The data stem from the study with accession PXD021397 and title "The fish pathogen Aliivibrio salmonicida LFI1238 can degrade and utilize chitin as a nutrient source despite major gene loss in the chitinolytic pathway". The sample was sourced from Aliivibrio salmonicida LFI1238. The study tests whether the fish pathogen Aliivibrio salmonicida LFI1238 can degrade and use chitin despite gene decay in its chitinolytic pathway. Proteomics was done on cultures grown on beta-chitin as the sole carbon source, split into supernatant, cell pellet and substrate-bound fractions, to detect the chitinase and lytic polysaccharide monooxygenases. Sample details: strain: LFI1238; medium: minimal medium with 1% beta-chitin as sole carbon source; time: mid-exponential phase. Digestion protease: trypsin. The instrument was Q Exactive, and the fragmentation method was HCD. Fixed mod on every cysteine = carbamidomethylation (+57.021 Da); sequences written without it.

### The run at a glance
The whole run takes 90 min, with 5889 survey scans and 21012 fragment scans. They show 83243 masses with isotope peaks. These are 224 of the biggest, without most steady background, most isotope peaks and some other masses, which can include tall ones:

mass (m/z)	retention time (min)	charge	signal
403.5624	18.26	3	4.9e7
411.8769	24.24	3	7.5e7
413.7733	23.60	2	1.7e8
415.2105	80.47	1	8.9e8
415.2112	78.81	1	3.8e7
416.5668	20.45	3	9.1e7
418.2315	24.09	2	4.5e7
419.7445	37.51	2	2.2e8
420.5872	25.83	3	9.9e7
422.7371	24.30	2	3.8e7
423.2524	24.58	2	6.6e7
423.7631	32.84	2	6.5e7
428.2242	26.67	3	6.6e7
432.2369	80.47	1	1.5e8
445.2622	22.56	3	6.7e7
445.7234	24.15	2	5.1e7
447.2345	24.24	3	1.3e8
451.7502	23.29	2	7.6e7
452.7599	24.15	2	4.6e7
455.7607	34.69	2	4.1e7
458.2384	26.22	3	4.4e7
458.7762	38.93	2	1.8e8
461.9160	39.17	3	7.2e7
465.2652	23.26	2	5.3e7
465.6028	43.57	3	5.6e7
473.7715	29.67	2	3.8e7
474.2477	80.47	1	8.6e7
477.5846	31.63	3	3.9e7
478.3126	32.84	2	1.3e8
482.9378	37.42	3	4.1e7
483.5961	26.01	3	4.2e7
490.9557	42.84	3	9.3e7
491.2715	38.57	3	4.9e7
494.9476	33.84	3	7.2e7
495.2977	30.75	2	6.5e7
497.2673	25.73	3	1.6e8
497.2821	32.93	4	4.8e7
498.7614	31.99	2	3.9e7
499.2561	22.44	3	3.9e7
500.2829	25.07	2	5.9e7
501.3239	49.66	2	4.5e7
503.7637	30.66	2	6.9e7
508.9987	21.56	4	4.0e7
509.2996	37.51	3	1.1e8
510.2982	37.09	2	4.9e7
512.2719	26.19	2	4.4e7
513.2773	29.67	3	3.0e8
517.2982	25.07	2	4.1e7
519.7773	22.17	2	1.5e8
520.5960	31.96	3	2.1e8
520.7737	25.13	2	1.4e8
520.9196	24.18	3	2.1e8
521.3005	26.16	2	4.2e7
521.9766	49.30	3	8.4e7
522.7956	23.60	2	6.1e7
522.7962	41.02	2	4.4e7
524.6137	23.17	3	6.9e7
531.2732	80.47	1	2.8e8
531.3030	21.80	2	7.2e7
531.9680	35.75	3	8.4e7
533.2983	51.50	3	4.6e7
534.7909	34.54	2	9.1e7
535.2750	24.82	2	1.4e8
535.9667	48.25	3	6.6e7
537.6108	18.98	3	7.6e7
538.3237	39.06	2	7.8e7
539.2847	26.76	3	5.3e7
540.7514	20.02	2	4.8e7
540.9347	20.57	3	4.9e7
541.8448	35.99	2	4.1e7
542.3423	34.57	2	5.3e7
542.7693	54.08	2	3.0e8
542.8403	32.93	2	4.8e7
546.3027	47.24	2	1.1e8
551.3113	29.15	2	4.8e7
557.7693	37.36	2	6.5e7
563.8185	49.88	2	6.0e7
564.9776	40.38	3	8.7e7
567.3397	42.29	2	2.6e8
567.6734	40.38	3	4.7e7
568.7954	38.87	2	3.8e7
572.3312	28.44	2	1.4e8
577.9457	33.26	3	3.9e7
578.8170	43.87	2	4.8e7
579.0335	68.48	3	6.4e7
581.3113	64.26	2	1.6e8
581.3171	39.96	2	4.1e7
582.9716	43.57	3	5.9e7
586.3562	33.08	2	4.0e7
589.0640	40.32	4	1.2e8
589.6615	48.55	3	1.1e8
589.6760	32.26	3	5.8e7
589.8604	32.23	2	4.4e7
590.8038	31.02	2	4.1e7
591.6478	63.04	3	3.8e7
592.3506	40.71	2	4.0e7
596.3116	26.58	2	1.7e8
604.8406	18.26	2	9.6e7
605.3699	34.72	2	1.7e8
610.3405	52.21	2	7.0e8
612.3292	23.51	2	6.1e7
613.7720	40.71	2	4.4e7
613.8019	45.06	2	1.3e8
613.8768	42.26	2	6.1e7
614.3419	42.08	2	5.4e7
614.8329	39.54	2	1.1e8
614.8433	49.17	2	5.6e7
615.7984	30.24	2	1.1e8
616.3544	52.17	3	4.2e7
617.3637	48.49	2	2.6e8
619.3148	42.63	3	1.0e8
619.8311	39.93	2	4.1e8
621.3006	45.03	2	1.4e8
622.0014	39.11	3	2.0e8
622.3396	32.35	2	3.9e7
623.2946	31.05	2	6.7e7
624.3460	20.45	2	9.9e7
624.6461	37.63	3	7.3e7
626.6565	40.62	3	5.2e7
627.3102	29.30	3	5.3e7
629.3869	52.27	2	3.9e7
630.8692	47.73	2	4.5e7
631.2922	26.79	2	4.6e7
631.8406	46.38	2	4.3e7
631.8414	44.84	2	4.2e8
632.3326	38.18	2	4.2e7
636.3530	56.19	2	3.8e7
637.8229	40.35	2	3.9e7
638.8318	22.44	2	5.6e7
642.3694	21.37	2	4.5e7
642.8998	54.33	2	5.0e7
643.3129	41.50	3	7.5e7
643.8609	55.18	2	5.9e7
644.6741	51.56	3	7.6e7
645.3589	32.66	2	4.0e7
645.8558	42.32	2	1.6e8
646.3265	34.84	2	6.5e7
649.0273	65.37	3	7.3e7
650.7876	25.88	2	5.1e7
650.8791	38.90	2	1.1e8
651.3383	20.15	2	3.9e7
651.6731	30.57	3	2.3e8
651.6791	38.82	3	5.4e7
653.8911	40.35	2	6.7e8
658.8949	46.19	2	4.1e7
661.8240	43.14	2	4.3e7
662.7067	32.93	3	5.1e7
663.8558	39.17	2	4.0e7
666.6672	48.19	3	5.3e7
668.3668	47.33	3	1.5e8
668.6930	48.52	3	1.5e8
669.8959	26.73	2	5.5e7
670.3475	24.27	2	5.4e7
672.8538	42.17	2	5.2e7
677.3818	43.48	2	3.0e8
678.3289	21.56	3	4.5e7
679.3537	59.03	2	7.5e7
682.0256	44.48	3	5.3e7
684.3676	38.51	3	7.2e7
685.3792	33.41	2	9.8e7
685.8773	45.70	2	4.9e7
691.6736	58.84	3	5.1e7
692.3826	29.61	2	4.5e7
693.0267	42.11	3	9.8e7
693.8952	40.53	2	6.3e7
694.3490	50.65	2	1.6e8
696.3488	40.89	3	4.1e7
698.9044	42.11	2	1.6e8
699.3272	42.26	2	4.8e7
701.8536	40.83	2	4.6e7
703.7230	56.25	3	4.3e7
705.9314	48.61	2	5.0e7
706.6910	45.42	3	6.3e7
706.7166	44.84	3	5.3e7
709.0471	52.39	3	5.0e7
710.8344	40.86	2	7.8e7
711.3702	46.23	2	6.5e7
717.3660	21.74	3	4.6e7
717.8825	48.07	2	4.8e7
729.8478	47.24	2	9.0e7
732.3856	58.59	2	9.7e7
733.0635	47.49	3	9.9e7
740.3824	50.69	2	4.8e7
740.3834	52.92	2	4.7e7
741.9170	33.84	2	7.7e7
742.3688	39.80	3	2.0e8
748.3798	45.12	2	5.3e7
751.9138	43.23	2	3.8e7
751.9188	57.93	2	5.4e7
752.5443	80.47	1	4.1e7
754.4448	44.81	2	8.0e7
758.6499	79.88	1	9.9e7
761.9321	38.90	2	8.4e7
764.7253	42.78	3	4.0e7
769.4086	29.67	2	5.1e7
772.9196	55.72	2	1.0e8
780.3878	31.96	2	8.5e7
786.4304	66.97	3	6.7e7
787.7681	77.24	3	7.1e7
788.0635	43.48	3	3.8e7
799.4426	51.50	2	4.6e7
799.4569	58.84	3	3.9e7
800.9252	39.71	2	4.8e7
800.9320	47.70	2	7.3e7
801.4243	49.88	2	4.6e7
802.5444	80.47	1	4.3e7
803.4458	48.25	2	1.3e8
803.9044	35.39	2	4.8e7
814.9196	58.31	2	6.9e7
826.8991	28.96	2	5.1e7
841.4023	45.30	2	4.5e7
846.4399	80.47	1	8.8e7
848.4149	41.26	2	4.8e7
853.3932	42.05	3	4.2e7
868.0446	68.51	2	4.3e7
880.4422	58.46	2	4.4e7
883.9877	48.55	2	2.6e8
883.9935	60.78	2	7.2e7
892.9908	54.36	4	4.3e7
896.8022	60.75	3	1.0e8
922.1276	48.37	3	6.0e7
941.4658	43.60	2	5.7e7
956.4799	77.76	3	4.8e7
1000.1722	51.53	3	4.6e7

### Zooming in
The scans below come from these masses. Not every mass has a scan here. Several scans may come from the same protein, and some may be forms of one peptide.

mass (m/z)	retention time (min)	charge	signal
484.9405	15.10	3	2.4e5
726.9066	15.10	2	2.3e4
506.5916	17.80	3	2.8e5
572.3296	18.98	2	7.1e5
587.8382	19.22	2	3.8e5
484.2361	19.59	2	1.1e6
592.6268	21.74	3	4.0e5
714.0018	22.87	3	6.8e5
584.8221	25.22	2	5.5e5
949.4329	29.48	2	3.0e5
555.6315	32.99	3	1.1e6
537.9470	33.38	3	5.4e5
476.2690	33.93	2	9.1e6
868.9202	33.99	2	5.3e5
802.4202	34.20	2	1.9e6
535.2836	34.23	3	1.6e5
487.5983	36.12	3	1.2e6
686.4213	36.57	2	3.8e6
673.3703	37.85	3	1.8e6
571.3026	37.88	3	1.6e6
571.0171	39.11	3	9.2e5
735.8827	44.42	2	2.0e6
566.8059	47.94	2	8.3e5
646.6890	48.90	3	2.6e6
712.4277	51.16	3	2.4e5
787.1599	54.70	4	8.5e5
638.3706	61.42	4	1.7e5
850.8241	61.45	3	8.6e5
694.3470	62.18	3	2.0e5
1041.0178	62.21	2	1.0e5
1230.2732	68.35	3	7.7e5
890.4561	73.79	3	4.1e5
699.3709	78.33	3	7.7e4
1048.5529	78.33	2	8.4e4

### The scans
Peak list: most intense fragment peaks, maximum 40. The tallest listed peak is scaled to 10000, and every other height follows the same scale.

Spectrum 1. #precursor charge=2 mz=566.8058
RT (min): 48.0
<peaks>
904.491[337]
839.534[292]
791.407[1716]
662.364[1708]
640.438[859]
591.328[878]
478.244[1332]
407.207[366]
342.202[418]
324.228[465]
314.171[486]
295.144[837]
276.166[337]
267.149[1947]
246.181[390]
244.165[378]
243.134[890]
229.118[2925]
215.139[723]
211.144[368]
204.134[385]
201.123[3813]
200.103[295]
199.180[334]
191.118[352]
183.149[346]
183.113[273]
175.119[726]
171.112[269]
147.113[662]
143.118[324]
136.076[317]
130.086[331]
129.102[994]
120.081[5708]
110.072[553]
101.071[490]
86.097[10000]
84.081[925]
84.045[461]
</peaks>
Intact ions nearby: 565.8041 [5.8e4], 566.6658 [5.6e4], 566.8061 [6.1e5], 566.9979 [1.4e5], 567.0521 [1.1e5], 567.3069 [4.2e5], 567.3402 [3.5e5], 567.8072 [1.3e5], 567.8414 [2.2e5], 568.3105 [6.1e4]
Sequence: DLIEAIAMTR
Confidence: almost certain
From: Biotin carboxylase (accC, B6ENA2)
Fragment matches:
175.119  y1
276.166  y2
407.207  y3
478.244  y4
591.328  y5
662.364  y6
791.407  y7
904.491  y8
229.118  b2
342.202  b3
201.123  a2
215.139  int. IE-28
243.134  int. IE
314.171  int. IEA
84.045  imm E-18
86.097  imm L/I

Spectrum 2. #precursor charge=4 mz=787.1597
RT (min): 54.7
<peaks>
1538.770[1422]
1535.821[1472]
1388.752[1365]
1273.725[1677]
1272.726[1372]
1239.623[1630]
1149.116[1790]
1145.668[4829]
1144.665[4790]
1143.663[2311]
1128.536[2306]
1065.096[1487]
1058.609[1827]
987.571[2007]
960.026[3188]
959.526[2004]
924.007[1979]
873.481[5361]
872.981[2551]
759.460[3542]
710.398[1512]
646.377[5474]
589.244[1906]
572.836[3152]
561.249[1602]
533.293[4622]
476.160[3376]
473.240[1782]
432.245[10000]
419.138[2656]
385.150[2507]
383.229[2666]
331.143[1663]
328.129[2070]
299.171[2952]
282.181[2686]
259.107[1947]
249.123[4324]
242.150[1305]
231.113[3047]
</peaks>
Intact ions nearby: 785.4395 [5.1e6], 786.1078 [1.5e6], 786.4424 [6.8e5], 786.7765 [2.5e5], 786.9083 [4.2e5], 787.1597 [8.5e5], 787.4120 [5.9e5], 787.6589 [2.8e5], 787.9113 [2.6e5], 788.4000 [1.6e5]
Sequence: EFCGIQIPERLEKDEELADLLLTPSTK at M+1
Confidence: highly likely
From: Phosphoribosylaminoimidazole-succinocarboxamide synthase (purC, B6EMJ7)
Fragment matches:
432.245  y4
533.293  y5
646.377  y6
759.460  y7
987.571  y9
1058.609  y10
1149.116  y20(2+)
259.107  b2-18
419.138  b3-18
476.160  b4-18
589.244  b5-18
1128.536  b19-17(2+)
249.123  a2
242.150  int. IQ
299.171  int. GIQ
331.143  int. CGI

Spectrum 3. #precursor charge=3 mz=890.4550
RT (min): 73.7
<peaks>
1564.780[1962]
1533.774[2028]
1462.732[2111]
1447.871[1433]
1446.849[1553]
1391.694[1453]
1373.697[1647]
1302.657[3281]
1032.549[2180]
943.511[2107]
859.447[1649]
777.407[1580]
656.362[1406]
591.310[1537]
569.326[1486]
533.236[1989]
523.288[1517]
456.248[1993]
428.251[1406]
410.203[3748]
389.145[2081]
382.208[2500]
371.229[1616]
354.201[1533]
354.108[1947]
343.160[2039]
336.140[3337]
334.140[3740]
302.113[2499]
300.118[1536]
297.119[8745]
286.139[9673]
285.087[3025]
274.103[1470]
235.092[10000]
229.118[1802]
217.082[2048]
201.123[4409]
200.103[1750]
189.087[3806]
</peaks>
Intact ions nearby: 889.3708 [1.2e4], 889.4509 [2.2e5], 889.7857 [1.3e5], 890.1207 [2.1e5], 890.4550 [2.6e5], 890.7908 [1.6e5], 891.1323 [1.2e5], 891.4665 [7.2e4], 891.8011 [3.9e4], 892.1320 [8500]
Sequence: GLDIGLSPQDLQHTLVAQFADITSE at M+1
Confidence: highly likely
From: Cys-tRNA(Pro)/Cys-tRNA(Cys) deacylase (VSAL_I2187, B6EIK2)
Fragment matches:
235.092  y2
336.140  y3
286.139  b3
456.248  b5
569.326  b6
656.362  b7
217.082  y2-18
428.251  a5
334.140  int. FAD
371.229  int. IGLS

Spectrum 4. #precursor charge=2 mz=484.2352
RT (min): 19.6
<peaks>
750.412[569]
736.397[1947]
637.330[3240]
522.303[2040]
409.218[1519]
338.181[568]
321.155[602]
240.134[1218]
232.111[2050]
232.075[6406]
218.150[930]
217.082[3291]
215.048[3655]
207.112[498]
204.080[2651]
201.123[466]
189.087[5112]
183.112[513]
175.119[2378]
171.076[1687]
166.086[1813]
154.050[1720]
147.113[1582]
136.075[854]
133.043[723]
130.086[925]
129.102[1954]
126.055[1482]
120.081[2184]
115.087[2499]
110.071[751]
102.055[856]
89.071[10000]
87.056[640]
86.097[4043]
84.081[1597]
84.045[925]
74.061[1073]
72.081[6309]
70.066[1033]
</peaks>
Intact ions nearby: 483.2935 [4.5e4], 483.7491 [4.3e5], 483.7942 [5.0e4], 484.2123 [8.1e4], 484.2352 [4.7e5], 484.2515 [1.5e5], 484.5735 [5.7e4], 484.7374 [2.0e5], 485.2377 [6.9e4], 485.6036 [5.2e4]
Sequence: ACVDIAYR
Confidence: almost certain
From: Biotin carboxylase (accC, B6ENA2)
Fragment matches:
175.119  y1
338.181  y2
409.218  y3
522.303  y4
637.330  y5
736.397  y6
232.075  b2
321.155  y2-17
204.080  a2
72.081  imm V
86.097  imm L/I
133.043  imm C(cam)
136.075  imm Y

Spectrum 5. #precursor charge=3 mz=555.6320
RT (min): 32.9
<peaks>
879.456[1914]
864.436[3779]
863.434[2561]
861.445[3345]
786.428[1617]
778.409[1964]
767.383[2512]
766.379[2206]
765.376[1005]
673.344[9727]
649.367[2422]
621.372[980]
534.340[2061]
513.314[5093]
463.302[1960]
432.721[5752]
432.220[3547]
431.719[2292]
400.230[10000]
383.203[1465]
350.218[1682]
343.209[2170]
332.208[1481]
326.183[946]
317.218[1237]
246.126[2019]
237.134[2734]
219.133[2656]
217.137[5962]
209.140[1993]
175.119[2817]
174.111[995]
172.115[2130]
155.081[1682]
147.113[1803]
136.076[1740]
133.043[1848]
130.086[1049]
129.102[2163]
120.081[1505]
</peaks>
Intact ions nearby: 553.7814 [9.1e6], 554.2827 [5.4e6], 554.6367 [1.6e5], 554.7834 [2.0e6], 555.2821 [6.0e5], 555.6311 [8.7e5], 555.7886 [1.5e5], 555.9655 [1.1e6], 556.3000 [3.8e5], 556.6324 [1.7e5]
Sequence: HVLLADETICIGPAR
Confidence: almost certain
From: Biotin carboxylase (accC, B6ENA2)
Fragment matches:
175.119  y1
343.209  y3
400.230  y4
513.314  y5
673.344  y6
786.428  y7
237.134  b2
350.218  b3
463.302  b4
534.340  b5
649.367  b6
778.409  b7
879.456  b8
326.183  y3-17
383.203  y4-17
332.208  b3-18
861.445  b8-18
209.140  a2
621.372  a6
155.081  int. GP
133.043  imm C(cam)

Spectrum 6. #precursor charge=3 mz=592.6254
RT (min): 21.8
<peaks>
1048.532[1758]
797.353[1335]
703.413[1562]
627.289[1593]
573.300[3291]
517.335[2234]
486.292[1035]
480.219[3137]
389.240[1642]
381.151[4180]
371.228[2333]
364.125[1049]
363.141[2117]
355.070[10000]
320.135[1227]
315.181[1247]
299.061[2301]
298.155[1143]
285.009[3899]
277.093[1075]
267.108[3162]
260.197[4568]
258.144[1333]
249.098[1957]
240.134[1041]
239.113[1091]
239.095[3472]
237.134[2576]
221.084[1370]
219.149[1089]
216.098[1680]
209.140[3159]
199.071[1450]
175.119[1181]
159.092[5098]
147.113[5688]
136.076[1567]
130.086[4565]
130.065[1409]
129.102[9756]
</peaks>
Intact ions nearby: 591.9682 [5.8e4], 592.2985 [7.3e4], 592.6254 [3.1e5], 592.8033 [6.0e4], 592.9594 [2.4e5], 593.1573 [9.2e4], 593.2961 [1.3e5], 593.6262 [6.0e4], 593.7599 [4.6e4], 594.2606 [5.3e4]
Sequence: (+42.01)-NVHSFHKDSFMKEK
Confidence: about even
From: HTH-type transcriptional regulator, TetR family (VSAL_I0091, B6EP37), if the peptide is right
Fragment matches:
147.113  y1
480.219  b4
627.289  b5
129.102  y1-18
130.086  y1-17
258.144  y2-18

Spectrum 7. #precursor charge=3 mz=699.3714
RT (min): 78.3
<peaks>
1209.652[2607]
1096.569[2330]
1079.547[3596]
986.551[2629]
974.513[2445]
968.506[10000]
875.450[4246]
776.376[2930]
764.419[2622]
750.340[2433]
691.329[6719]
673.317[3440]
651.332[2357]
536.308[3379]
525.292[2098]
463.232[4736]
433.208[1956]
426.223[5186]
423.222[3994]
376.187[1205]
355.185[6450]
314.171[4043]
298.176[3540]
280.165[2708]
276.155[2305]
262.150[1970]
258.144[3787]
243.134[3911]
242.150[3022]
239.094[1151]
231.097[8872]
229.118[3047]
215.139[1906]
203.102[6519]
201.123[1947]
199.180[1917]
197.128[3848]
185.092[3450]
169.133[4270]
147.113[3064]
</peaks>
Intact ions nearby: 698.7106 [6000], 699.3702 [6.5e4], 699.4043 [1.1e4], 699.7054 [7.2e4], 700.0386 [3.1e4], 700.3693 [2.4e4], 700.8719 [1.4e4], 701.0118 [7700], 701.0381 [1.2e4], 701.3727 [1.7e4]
Sequence: TEIEAFPVLQGFLDLFEK
Confidence: almost certain
From: Acyl-[acyl-carrier-protein]--UDP-N-acetylglucosamine O-acyltransferase (lpxA, B6EJW8)
Fragment matches:
147.113  y1
276.155  y2
423.222  y3
536.308  y4
651.332  y5
764.419  y6
968.506  y8
1096.569  y9
1209.652  y10
231.097  b2
691.329  b6
258.144  y2-18
1079.547  y9-17
673.317  b6-18
203.102  a2
169.133  int. PV-28
197.128  int. PV
201.123  int. LD-28
215.139  int. EI-28
229.118  int. LD
242.150  int. LQ
243.134  int. EI
314.171  int. IEA
376.187  int. FLD
433.208  int. GFLD

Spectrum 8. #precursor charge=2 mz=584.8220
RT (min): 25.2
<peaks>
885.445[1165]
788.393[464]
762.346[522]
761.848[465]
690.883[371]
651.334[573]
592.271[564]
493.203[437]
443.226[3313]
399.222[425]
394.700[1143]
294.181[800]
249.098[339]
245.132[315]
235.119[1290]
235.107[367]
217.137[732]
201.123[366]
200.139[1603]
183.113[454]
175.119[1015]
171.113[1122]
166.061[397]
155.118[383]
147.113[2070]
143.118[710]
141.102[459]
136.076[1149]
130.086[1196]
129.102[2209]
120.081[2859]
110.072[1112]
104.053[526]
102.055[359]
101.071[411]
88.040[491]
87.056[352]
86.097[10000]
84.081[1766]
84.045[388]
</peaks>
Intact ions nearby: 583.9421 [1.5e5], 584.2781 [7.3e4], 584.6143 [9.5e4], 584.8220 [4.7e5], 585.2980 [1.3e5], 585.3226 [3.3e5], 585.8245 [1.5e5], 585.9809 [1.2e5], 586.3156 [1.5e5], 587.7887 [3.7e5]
Sequence: LGLPHEEVFK
Confidence: almost certain
From: Cys-tRNA(Pro)/Cys-tRNA(Cys) deacylase (VSAL_I2187, B6EIK2)
Fragment matches:
147.113  y1
294.181  y2
651.334  y5
788.393  y6
394.700  y6(2+)
885.445  y7
443.226  y7(2+)
171.113  b2
129.102  y1-18
130.086  y1-17
143.118  a2
235.119  int. PH
493.203  int. PHEE
592.271  int. PHEEV
84.045  imm E-18
84.081  imm K-17
86.097  imm L/I
102.055  imm E
110.072  imm H
120.081  imm F

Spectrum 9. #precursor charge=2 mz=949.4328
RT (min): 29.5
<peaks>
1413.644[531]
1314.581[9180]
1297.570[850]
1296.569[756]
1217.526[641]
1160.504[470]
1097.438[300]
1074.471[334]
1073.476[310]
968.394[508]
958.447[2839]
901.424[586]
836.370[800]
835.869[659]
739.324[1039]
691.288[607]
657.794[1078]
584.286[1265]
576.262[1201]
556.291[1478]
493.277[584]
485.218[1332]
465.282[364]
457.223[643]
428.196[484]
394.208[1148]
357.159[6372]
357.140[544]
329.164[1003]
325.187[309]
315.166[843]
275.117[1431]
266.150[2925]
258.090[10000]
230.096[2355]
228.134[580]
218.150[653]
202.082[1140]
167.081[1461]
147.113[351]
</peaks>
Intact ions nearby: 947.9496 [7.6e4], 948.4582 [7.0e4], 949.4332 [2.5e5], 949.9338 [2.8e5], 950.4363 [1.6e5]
Sequence: AGVPCVPGSDGPLDNDEAK
Confidence: almost certain
From: Biotin carboxylase (accC, B6ENA2)
Fragment matches:
147.113  y1
218.150  y2
576.262  y5
691.288  y6
901.424  y8
958.447  y9
1073.476  y10
1160.504  y11
1217.526  y12
1314.581  y13
657.794  y13(2+)
1413.644  y14
835.869  y16(2+)
228.134  b3
325.187  b4
485.218  b5
584.286  b6
1296.569  y13-18
457.223  a5
556.291  a6
230.096  int. PC-28
258.090  int. PC
357.140  int. PGSD
357.159  int. VPC
836.370  y16(2+) M+1
1074.471  y10 M+1
1297.570  y13-18 M+1

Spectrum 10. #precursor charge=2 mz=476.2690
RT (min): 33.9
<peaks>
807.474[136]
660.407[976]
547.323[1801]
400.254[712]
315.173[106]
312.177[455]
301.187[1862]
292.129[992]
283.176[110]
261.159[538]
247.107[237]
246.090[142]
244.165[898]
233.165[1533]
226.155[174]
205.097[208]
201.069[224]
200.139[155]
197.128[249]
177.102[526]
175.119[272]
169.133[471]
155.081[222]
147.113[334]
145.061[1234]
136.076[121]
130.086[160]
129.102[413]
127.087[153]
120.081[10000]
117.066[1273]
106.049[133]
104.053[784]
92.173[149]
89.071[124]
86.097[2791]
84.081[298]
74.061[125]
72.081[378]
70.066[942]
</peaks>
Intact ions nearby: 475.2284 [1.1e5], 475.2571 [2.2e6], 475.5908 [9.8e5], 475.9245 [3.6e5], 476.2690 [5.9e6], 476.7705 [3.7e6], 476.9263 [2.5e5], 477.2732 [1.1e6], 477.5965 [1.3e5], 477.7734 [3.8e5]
Sequence: SGFIFVGPK
Confidence: almost certain
From: Biotin carboxylase (accC, B6ENA2)
Fragment matches:
147.113  y1
244.165  y2
301.187  y3
400.254  y4
547.323  y5
660.407  y6
807.474  y7
145.061  b2
292.129  b3
129.102  y1-18
130.086  y1-17
226.155  y2-18
283.176  y3-18
117.066  a2
127.087  int. GP-28
155.081  int. GP
177.102  int. GF-28
205.097  int. GF
233.165  int. FI-28
261.159  int. FI
70.066  imm P
72.081  imm V
84.081  imm K-17
86.097  imm L/I
120.081  imm F

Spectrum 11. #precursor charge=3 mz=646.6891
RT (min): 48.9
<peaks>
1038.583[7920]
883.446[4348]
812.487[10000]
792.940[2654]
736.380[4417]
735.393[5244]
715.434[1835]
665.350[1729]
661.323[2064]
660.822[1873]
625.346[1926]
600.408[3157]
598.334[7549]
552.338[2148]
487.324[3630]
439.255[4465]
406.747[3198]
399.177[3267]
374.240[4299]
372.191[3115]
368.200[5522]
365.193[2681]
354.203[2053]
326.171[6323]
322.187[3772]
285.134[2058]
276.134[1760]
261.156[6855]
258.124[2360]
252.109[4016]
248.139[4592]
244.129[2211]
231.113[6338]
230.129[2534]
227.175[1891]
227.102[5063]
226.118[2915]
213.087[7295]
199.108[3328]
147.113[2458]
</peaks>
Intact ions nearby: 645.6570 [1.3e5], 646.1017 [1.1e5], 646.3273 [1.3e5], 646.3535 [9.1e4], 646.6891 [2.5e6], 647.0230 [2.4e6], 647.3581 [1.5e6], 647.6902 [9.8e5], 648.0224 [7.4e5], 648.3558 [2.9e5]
Sequence: QFLLNHFPEPDILLNK
Confidence: almost certain
From: Phosphoribosylaminoimidazole-succinocarboxamide synthase (purC, B6EMJ7)
Fragment matches:
147.113  y1
261.156  y2
374.240  y3
487.324  y4
600.408  y5
715.434  y6
812.487  y7
406.747  y7(2+)
1038.583  y9
276.134  b2
244.129  y2-17
258.124  b2-18
372.191  b3-17
598.334  b5-18
735.393  b6-18
736.380  b6-17
368.200  b6-18(2+)
883.446  b7-17
660.822  b11-18(2+)
248.139  a2
199.108  int. PE-28
213.087  int. PD
227.102  int. PE
227.175  int. LL
252.109  int. NH
285.134  int. HF
326.171  int. PDI
365.193  int. LNH
399.177  int. NHF
439.255  int. PDIL
552.338  int. PDILL
665.350  int. PEPDIL
661.323  b11-18(2+) M+1

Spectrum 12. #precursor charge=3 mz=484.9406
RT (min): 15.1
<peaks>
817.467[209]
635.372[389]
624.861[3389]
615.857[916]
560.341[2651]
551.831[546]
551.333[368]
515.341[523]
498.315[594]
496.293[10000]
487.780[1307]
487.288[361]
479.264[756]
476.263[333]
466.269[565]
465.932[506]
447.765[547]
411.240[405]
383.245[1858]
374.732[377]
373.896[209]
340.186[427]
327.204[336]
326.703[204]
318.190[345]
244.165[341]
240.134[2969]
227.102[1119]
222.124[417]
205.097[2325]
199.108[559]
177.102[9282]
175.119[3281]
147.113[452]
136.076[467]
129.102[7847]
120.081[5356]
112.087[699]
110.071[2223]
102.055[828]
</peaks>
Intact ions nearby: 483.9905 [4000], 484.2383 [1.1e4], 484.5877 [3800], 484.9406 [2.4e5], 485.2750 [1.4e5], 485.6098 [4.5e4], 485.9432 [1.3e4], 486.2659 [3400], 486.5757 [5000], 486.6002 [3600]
Sequence: GFEKPEIHAIRR
Confidence: almost certain
From: Acyl-[acyl-carrier-protein]--UDP-N-acetylglucosamine O-acyltransferase (lpxA, B6EJW8)
Fragment matches:
175.119  y1
515.341  y4
326.703  y5(2+)
383.245  y6(2+)
447.765  y7(2+)
496.293  y8(2+)
560.341  y9(2+)
373.896  y9(3+)
624.861  y10(2+)
465.932  y11(3+)
205.097  b2
498.315  y4-17
635.372  y5-17
318.190  y5-17(2+)
374.732  y6-17(2+)
487.288  y8-18(2+)
487.780  y8-17(2+)
551.333  y9-18(2+)
551.831  y9-17(2+)
615.857  y10-18(2+)
177.102  a2
479.264  p-17(3+)
199.108  int. PE-28
227.102  int. PE
340.186  int. PEI
102.055  imm E
110.071  imm H
112.087  imm R-17
120.081  imm F
466.269  y11(3+) M+1

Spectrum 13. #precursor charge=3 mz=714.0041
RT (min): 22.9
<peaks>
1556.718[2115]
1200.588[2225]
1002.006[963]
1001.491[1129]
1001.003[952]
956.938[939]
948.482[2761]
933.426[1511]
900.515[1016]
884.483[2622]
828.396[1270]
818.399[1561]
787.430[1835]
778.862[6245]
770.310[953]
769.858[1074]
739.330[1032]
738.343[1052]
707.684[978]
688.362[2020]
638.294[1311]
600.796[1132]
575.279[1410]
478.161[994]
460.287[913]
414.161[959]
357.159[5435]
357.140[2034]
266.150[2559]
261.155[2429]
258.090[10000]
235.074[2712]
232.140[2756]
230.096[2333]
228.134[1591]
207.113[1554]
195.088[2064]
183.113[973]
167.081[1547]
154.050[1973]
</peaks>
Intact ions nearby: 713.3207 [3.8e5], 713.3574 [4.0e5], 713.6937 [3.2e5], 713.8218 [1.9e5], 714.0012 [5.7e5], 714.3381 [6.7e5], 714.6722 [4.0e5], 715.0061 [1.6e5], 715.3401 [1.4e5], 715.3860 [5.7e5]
Compared with scan 9, the neutral mass is about 242.14 Da heavier. Shared peaks include that scan's b3. Shifted by that mass: that scan's y2 to 460.287 (y4 here), y5 to 818.399 (y7 here), y6 to 933.426 (y8 here), y9 to 1200.588 (y11 here), y13 to 1556.718 (y15 here).
Sequence: AGVPCVPGSDGPLDNDEAKNK
Confidence: highly likely
From: Biotin carboxylase (accC, B6ENA2)
Fragment matches:
261.155  y2
460.287  y4
818.399  y7
933.426  y8
1200.588  y11
600.796  y11(2+)
1556.718  y15
778.862  y15(2+)
828.396  y16(2+)
956.938  y18(2+)
638.294  y18(3+)
228.134  b3
769.858  y15-18(2+)
357.140  int. PGSD
357.159  int. VPC
414.161  int. PGSDG

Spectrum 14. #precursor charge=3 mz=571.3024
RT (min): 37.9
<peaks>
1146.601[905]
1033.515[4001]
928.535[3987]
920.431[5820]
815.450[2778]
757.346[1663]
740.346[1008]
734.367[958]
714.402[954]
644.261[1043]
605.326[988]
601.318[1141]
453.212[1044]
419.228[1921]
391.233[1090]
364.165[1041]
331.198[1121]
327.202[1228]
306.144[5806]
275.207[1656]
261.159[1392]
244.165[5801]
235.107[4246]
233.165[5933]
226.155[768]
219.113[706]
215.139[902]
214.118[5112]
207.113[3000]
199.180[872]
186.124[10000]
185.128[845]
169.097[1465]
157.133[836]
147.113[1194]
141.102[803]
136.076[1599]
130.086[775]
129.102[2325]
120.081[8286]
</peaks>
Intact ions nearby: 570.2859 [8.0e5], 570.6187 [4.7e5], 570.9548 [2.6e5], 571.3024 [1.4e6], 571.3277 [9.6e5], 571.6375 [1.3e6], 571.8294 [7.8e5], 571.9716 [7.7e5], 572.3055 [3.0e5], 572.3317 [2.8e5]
Sequence: IFSFAIIGEESQDKK
Confidence: almost certain
From: Acyl-[acyl-carrier-protein]--UDP-N-acetylglucosamine O-acyltransferase (lpxA, B6EJW8)
Fragment matches:
147.113  y1
275.207  y2
605.326  y5
734.367  y6
920.431  y8
1033.515  y9
1146.601  y10
261.159  b2
129.102  y1-18
130.086  y1-17
233.165  a2
306.144  int. SFA
419.228  int. SFAI
453.212  int. FSFA
120.081  imm F

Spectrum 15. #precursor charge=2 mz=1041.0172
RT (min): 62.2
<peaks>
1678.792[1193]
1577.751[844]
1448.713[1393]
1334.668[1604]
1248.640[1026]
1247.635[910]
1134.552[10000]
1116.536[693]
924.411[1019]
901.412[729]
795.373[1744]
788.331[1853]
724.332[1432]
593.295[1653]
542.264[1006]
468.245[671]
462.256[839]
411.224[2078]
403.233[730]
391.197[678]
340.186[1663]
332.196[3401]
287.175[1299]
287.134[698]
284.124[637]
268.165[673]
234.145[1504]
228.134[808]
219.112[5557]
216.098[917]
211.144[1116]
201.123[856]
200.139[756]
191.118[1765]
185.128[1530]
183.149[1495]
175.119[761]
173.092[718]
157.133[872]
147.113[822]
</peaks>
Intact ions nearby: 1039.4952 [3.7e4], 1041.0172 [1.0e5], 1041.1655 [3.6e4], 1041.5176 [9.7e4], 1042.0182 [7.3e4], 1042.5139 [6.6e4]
Sequence: FALATENSLPLEAMMDLSK
Confidence: almost certain
From: Phosphoribosylaminoimidazole-succinocarboxamide synthase (purC, B6EMJ7)
Fragment matches:
147.113  y1
234.145  y2
462.256  y4
593.295  y5
724.332  y6
795.373  y7
924.411  y8
1134.552  y10
1247.635  y11
1334.668  y12
1448.713  y13
1577.751  y14
1678.792  y15
219.112  b2
332.196  b3
403.233  b4
1116.536  y10-18
191.118  a2
157.133  int. AL-28
173.092  int. AT
183.149  int. LP-28
185.128  int. AL
201.123  int. SL
211.144  int. LP
340.186  int. PLE
411.224  int. PLEA
542.264  int. PLEAM
1248.640  y11 M+1

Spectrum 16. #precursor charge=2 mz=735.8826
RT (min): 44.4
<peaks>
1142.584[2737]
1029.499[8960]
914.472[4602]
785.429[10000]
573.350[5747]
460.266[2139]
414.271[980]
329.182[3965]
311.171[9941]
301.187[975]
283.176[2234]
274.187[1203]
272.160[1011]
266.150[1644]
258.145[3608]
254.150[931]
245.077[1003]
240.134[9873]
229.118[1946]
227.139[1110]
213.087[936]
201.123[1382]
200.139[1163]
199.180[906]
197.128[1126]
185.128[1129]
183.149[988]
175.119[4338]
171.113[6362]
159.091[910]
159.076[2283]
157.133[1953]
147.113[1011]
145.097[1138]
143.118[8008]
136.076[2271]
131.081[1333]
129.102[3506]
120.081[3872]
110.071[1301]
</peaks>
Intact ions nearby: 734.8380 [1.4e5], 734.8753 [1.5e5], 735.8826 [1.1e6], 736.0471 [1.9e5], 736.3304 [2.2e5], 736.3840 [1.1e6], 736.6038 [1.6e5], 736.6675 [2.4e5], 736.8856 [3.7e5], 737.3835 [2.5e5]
Sequence: GLSAIDEPDIWVR
Confidence: almost certain
From: YaeQ protein (VSAL_I1262, B6EK00)
Fragment matches:
175.119  y1
274.187  y2
460.266  y3
573.350  y4
785.429  y6
914.472  y7
1029.499  y8
1142.584  y9
171.113  b2
258.145  b3
329.182  b4
240.134  b3-18
311.171  b4-18
143.118  a2
301.187  a4
131.081  int. SA-28
157.133  int. AI-28
159.076  int. SA
185.128  int. AI
201.123  int. LS
213.087  int. PD
229.118  int. ID
245.077  int. DE
254.150  int. LSA-18
272.160  int. LSA
159.091  imm W

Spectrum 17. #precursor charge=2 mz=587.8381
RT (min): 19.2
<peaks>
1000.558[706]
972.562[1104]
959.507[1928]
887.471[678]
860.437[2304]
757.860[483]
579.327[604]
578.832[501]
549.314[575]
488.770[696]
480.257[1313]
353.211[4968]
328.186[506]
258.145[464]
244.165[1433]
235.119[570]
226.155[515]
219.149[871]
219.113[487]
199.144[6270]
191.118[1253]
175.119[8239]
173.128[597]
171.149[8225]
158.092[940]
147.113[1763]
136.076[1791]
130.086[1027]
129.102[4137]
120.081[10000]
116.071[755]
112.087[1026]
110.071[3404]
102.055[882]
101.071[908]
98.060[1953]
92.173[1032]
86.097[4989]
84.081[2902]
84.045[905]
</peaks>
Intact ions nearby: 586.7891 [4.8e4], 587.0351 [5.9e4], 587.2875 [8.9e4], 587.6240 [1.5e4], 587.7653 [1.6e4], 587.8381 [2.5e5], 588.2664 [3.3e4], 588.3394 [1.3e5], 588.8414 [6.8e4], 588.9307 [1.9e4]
Sequence: VVVGDRNFIR
Confidence: almost certain
From: Acyl-[acyl-carrier-protein]--UDP-N-acetylglucosamine O-acyltransferase (lpxA, B6EJW8)
Fragment matches:
175.119  y1
549.314  y4
353.211  y5(2+)
488.770  y8(2+)
199.144  b2
887.471  b8
1000.558  b9
158.092  y1-17
860.437  y7-17
959.507  y8-17
480.257  y8-17(2+)
171.149  a2
972.562  a9
578.832  p-18(2+)
579.327  p-17(2+)
86.097  imm L/I
112.087  imm R-17
120.081  imm F

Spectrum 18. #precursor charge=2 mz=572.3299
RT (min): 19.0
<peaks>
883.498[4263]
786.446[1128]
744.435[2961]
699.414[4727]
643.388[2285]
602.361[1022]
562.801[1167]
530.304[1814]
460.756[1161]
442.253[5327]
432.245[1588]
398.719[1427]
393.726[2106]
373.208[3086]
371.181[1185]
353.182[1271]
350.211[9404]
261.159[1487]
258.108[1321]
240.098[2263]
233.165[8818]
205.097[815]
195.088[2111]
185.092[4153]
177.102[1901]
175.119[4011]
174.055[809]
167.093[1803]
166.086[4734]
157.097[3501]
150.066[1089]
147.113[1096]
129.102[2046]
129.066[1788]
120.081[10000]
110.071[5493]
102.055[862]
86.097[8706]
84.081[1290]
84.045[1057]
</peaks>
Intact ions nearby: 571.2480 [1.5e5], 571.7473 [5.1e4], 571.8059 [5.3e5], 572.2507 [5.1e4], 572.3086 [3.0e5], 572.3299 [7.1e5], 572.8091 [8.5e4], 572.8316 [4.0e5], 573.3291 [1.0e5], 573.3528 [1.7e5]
Sequence: FLPSPGKIER
Confidence: almost certain
From: Biotin carboxylase (accC, B6ENA2)
Fragment matches:
175.119  y1
602.361  y5
699.414  y6
350.211  y6(2+)
786.446  y7
393.726  y7(2+)
883.498  y8
442.253  y8(2+)
261.159  b2
233.165  a2
157.097  int. PS-28
185.092  int. PS
84.045  imm E-18
84.081  imm K-17
86.097  imm L/I
102.055  imm E
120.081  imm F

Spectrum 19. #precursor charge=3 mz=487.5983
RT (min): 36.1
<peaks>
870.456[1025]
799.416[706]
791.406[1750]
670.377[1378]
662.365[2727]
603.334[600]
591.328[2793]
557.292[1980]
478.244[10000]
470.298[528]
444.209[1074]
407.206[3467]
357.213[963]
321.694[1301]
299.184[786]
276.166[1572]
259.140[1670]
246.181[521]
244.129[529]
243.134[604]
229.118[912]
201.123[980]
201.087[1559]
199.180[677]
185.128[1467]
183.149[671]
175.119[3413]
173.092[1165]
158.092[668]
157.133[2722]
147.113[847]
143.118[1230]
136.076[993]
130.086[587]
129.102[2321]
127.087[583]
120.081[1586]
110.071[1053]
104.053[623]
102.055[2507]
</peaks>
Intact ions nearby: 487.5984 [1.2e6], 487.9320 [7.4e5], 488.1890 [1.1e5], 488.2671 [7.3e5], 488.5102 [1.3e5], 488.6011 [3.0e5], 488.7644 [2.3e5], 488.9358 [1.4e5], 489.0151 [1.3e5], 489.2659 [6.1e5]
Against scan 1, the neutral mass is about 328.18 Da heavier. The peaks in common include scan 1's y1, y2, y3, y4, y5, y6 and y7. Shifted by that mass: scan 1's b2 to 557.292 (b5 here), b3 to 670.377 (b6 here).
Sequence: AEKDLIEAIAMTR
Confidence: almost certain
From: Biotin carboxylase (accC, B6ENA2)
Fragment matches:
175.119  y1
276.166  y2
407.206  y3
478.244  y4
591.328  y5
662.365  y6
791.406  y7
201.087  b2
444.209  b4
557.292  b5
670.377  b6
799.416  b7
870.456  b8
158.092  y1-17
259.140  y2-17
173.092  a2
157.133  int. AI-28
185.128  int. AI
201.123  int. DL-28
229.118  int. DL
243.134  int. IE
244.129  int. KD
357.213  int. KDL
470.298  int. KDLI
102.055  imm E
104.053  imm M

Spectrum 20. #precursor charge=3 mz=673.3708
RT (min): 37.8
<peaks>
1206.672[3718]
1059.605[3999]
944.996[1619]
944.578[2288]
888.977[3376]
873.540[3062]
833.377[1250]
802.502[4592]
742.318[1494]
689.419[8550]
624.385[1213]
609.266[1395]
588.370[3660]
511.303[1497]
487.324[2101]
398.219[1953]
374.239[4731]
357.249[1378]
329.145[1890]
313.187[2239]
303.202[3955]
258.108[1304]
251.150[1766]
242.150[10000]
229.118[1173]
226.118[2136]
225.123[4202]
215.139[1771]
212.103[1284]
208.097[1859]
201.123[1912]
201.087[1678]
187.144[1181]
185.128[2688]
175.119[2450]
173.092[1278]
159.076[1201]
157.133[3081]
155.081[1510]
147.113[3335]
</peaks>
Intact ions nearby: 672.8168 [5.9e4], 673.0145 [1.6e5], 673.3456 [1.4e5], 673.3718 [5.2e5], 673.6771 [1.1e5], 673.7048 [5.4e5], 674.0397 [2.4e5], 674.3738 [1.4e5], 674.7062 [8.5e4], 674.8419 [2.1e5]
Sequence: IQAEQNKFDAALTTLAGVK
Confidence: almost certain
From: Ancillary SecYEG translocon subunit (VSAL_I0731, B6EGY9)
Fragment matches:
147.113  y1
303.202  y3
374.239  y4
487.324  y5
588.370  y6
689.419  y7
802.502  y8
873.540  y9
944.578  y10
1059.605  y11
1206.672  y12
888.977  y17(2+)
242.150  b2
313.187  b3
225.123  b2-17
157.133  int. AL-28
173.092  int. AE-28
185.128  int. AL
187.144  int. LT-28
201.087  int. AE
215.139  int. LT
258.108  int. EQ
329.145  int. QAE

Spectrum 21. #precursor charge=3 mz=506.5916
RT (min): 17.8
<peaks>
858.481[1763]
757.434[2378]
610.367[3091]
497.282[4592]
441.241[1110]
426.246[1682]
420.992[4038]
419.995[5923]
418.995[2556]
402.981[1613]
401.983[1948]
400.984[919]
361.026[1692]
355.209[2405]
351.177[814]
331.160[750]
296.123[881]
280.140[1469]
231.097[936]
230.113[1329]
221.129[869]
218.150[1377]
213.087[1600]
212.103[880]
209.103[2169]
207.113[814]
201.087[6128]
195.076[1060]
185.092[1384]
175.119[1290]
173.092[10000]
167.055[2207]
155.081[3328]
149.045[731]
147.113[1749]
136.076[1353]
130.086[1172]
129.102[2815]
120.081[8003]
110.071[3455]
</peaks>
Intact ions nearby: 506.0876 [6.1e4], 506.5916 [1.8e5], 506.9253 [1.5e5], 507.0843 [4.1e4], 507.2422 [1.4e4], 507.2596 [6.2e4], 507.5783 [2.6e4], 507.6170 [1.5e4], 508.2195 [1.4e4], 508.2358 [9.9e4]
Sequence: AEETTQTFIAAHAK
Confidence: almost certain
From: Ancillary SecYEG translocon subunit (VSAL_I0731, B6EGY9)
Fragment matches:
147.113  y1
218.150  y2
355.209  y3
426.246  y4
497.282  y5
610.367  y6
757.434  y7
858.481  y8
201.087  b2
129.102  y1-18
130.086  y1-17
173.092  a2
209.103  int. AH
212.103  int. TQ-18
213.087  int. ET-18
230.113  int. TQ
231.097  int. ET
280.140  int. AAH
331.160  int. TTQ
351.177  int. AAHA
110.071  imm H
120.081  imm F

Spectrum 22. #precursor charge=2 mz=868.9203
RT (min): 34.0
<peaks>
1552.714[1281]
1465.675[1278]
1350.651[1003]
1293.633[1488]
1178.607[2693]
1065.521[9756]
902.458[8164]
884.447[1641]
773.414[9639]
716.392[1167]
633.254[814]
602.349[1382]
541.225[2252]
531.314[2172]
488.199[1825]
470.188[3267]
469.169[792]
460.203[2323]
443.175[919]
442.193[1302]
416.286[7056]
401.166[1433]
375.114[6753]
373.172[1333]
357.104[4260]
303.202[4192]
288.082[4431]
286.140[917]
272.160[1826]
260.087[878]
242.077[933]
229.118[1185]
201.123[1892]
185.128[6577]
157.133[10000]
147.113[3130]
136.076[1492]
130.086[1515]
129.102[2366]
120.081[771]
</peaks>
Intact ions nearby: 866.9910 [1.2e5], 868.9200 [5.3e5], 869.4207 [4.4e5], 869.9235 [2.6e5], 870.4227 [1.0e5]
Sequence: none found

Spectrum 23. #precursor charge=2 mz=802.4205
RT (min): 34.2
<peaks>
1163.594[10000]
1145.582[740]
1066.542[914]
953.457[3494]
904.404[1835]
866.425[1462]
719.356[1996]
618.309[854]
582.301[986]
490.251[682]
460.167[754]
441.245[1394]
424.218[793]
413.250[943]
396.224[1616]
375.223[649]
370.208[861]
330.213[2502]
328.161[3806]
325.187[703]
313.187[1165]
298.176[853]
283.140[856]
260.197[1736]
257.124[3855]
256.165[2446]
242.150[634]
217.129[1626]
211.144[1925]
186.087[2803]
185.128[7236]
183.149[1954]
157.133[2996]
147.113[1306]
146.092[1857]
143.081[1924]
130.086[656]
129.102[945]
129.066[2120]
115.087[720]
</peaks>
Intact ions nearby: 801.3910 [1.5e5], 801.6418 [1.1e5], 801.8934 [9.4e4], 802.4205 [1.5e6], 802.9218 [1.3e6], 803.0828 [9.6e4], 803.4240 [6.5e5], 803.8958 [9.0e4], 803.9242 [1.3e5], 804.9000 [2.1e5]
Sequence: IAAGQPLSFTQDDIK
Confidence: almost certain
From: Biotin carboxylase (accC, B6ENA2)
Fragment matches:
147.113  y1
260.197  y2
375.223  y3
490.251  y4
618.309  y5
719.356  y6
866.425  y7
953.457  y8
1066.542  y9
1163.594  y10
582.301  y10(2+)
185.128  b2
256.165  b3
313.187  b4
441.245  b5
129.102  y1-18
130.086  y1-17
1145.582  y10-18
424.218  b5-17
157.133  a2
413.250  a5
115.087  int. AA-28
129.066  int. AG
143.081  int. AA
183.149  int. PL-28
186.087  int. GQ
211.144  int. PL
257.124  int. AGQ
283.140  int. GQP
298.176  int. PLS
328.161  int. AAGQ
396.224  int. GQPL
460.167  int. TQDD

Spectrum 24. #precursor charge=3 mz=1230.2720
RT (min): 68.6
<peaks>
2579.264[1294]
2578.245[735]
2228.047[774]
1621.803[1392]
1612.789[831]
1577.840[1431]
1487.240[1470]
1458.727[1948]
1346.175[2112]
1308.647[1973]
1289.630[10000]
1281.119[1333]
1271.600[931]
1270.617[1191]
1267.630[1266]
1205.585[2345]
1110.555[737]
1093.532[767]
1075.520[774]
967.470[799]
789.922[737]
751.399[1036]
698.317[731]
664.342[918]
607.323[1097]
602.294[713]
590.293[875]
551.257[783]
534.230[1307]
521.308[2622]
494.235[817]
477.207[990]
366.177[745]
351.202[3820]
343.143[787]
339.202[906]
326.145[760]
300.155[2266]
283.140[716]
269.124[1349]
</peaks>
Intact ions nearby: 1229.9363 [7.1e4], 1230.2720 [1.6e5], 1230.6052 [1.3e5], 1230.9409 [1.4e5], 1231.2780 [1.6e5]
Sequence: unknown

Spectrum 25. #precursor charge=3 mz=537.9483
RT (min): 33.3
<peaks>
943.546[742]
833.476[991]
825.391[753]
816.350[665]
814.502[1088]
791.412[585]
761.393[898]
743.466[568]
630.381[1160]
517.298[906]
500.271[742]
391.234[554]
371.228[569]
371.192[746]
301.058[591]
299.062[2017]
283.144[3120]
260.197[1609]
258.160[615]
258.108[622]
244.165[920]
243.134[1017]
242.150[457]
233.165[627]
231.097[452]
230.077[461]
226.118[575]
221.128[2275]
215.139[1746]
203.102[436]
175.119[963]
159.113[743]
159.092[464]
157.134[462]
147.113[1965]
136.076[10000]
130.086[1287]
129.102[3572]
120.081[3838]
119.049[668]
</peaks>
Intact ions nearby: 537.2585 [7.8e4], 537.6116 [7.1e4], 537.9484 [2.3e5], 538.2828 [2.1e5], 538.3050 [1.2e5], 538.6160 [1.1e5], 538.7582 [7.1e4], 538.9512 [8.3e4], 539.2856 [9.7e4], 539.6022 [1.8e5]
Sequence: YFDDKEALIQEIK
Confidence: almost certain
From: HTH-type transcriptional regulator, TetR family (VSAL_I0091, B6EP37)
Fragment matches:
147.113  y1
260.197  y2
517.298  y4
630.381  y5
743.466  y6
814.502  y7
943.546  y8
129.102  y1-18
130.086  y1-17
371.228  y3-18
500.271  y4-17
283.144  a2
215.139  int. EI-28
242.150  int. IQ
243.134  int. EI
258.108  int. QE
371.192  int. IQE
120.081  imm F
136.076  imm Y

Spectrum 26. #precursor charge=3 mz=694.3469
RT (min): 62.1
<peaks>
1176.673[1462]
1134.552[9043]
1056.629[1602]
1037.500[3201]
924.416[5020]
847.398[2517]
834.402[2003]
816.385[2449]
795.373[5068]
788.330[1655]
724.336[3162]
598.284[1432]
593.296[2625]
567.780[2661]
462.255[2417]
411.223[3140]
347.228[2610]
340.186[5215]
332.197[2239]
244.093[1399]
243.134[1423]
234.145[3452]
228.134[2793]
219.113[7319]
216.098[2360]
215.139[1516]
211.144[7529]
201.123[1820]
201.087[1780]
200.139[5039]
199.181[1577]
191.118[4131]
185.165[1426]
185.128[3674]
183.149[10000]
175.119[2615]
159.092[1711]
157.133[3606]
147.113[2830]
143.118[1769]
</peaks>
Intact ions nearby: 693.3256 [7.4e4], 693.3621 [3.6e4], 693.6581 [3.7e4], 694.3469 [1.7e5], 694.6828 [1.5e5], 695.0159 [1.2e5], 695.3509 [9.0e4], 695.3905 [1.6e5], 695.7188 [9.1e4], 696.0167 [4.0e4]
Same neutral mass as scan 15, in a different charge state and at about the same time. The peaks in common include that scan's y1, y2, y4, y5, y6, y7, y8 and y10.
Sequence: FALATENSLPLEAMMDLSK
Confidence: almost certain
From: Phosphoribosylaminoimidazole-succinocarboxamide synthase (purC, B6EMJ7)
Fragment matches:
147.113  y1
234.145  y2
347.228  y3
462.255  y4
593.296  y5
724.336  y6
795.373  y7
924.416  y8
1037.500  y9
1134.552  y10
567.780  y10(2+)
219.113  b2
332.197  b3
834.402  b8
816.385  b8-18
191.118  a2
157.133  int. AL-28
183.149  int. LP-28
185.128  int. AL
201.087  int. EA
201.123  int. SL
211.144  int. LP
215.139  int. LE-28
216.098  int. EN-28
243.134  int. LE
244.093  int. EN
340.186  int. PLE
411.223  int. PLEA

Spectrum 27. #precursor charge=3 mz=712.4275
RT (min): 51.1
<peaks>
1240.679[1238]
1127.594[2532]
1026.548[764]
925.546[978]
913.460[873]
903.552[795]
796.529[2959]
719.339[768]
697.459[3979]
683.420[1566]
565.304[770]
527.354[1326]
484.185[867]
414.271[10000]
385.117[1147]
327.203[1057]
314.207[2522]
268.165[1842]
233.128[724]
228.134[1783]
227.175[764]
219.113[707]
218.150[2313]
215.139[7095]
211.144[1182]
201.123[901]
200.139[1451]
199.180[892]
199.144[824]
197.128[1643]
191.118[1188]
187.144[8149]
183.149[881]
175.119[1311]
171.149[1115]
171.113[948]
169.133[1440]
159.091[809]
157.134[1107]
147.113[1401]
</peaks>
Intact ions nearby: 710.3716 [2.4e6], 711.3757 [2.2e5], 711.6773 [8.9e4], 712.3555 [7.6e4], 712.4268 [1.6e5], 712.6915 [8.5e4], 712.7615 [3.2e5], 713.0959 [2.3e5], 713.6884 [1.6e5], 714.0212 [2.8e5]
Sequence: TLVVQVDEKDLVVGIIPVAK
Confidence: almost certain
From: Cys-tRNA(Pro)/Cys-tRNA(Cys) deacylase (VSAL_I2187, B6EIK2)
Fragment matches:
147.113  y1
218.150  y2
414.271  y4
527.354  y5
697.459  y7
796.529  y8
215.139  b2
314.207  b3
1127.594  b10
1240.679  b11
200.139  y2-18
201.123  y2-17
197.128  b2-18
187.144  a2
171.113  int. GI
171.149  int. VV-28
183.149  int. IP-28
199.144  int. VV
199.180  int. II-28
211.144  int. IP
227.175  int. II
228.134  int. VQ
268.165  int. PVA
327.203  int. VVQ

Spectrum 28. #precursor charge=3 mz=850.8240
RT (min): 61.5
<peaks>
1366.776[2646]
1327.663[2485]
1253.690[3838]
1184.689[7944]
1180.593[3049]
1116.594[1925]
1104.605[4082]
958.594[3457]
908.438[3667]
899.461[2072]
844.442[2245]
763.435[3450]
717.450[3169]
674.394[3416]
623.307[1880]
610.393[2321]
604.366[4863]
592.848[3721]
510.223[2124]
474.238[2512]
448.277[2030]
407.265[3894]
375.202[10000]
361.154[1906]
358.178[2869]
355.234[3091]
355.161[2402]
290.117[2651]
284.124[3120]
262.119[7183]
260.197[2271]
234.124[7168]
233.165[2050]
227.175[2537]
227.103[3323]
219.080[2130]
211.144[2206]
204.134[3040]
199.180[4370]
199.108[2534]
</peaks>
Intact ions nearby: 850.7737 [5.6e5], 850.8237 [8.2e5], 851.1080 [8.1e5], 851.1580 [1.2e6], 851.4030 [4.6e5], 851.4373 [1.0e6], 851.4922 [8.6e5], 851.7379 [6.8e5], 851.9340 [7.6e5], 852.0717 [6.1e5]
Sequence: LLQITDTHLFALPEGALLGVSTLK
Confidence: highly likely
From: 3',5'-cyclic adenosine monophosphate phosphodiesterase CpdA (cpdA, B6ELZ3)
Fragment matches:
260.197  y2
448.277  y4
604.366  y6
717.450  y7
958.594  y10
1184.689  y12
592.848  y12(2+)
227.175  b2
355.234  b3
1253.690  b11
1366.776  b12
199.180  a2
284.124  int. PEG
355.161  int. PEGA
Looks chimeric with: AM(+15.99)AALLSGETPLLSTGLGEVLEM(+15.99)SK (3+, m/z 850.77): b2 219.080, b3 290.117, b4 361.154, b5 474.238, y4 510.223, y5 623.307, y8 908.438

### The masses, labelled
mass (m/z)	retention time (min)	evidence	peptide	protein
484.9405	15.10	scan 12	GFEKPEIHAIRR	lpxA
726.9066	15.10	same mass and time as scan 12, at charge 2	GFEKPEIHAIRR	lpxA
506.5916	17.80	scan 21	AEETTQTFIAAHAK	Ancillary SecYEG translocon subunit (B6EGY9)
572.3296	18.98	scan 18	FLPSPGKIER	accC
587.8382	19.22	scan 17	VVVGDRNFIR	lpxA
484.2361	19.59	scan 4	ACVDIAYR	accC
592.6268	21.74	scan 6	(+42.01)-NVHSFHKDSFMKEK (uncertain)	HTH-type transcriptional regulator, TetR family (B6EP37), if the peptide is right
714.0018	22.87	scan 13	AGVPCVPGSDGPLDNDEAKNK	accC
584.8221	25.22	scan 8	LGLPHEEVFK	Cys-tRNA(Pro)/Cys-tRNA(Cys) deacylase (B6EIK2)
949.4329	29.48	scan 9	AGVPCVPGSDGPLDNDEAK	accC
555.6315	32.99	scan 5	HVLLADETICIGPAR	accC
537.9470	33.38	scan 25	YFDDKEALIQEIK	HTH-type transcriptional regulator, TetR family (B6EP37)
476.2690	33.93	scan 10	SGFIFVGPK	accC
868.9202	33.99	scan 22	not assigned	-
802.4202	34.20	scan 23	IAAGQPLSFTQDDIK	accC
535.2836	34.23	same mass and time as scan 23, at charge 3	IAAGQPLSFTQDDIK	accC
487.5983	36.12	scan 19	AEKDLIEAIAMTR	accC
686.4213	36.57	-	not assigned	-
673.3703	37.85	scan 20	IQAEQNKFDAALTTLAGVK	Ancillary SecYEG translocon subunit (B6EGY9)
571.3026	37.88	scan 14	IFSFAIIGEESQDKK	lpxA
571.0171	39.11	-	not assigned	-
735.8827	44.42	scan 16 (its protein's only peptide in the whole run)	GLSAIDEPDIWVR	YaeQ protein (B6EK00) (rests on one peptide)
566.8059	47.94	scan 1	DLIEAIAMTR	accC
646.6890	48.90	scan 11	QFLLNHFPEPDILLNK	purC
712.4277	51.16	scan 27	TLVVQVDEKDLVVGIIPVAK	Cys-tRNA(Pro)/Cys-tRNA(Cys) deacylase (B6EIK2)
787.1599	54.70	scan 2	EFCGIQIPERLEKDEELADLLLTPSTK at M+1	purC
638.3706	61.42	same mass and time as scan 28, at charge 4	LLQITDTHLFALPEGALLGVSTLK	cpdA
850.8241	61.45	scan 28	LLQITDTHLFALPEGALLGVSTLK	cpdA
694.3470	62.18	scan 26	FALATENSLPLEAMMDLSK	purC
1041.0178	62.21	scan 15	FALATENSLPLEAMMDLSK	purC
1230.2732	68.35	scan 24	not assigned	-
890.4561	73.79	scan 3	GLDIGLSPQDLQHTLVAQFADITSE at M+1	Cys-tRNA(Pro)/Cys-tRNA(Cys) deacylase (B6EIK2)
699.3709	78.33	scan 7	TEIEAFPVLQGFLDLFEK	lpxA
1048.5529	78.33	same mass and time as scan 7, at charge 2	TEIEAFPVLQGFLDLFEK	lpxA

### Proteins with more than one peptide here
- Scans 1, 4, 5, 9, 10, 13, 18, 19 and 23: 9 peptides of Biotin carboxylase (accC, B6ENA2). These scans cover residues 41-55, 98-106, 126-146, 174-186, 263-270, 315-329 and 347-356 of its 447 residues.
- Scans 2, 11, 15 and 26: 3 peptides of Phosphoribosylaminoimidazole-succinocarboxamide synthase (purC, B6EMJ7). These scans cover residues 149-175, 291-306 and 313-331 of its 367 residues.
- Scans 3, 8 and 27: 3 peptides of Cys-tRNA(Pro)/Cys-tRNA(Cys) deacylase (VSAL_I2187, B6EIK2). These scans cover residues 37-66 and 132-156 of its 156 residues.
- Scans 7, 12, 14 and 17: 4 peptides of Acyl-[acyl-carrier-protein]--UDP-N-acetylglucosamine O-acyltransferase (lpxA, B6EJW8). These scans cover residues 62-76, 84-93, 206-217 and 238-255 of its 262 residues.
- Scans 20 and 21: 2 peptides of Ancillary SecYEG translocon subunit (VSAL_I0731, B6EGY9). These scans cover residues 71-84 and 135-153 of its 203 residues.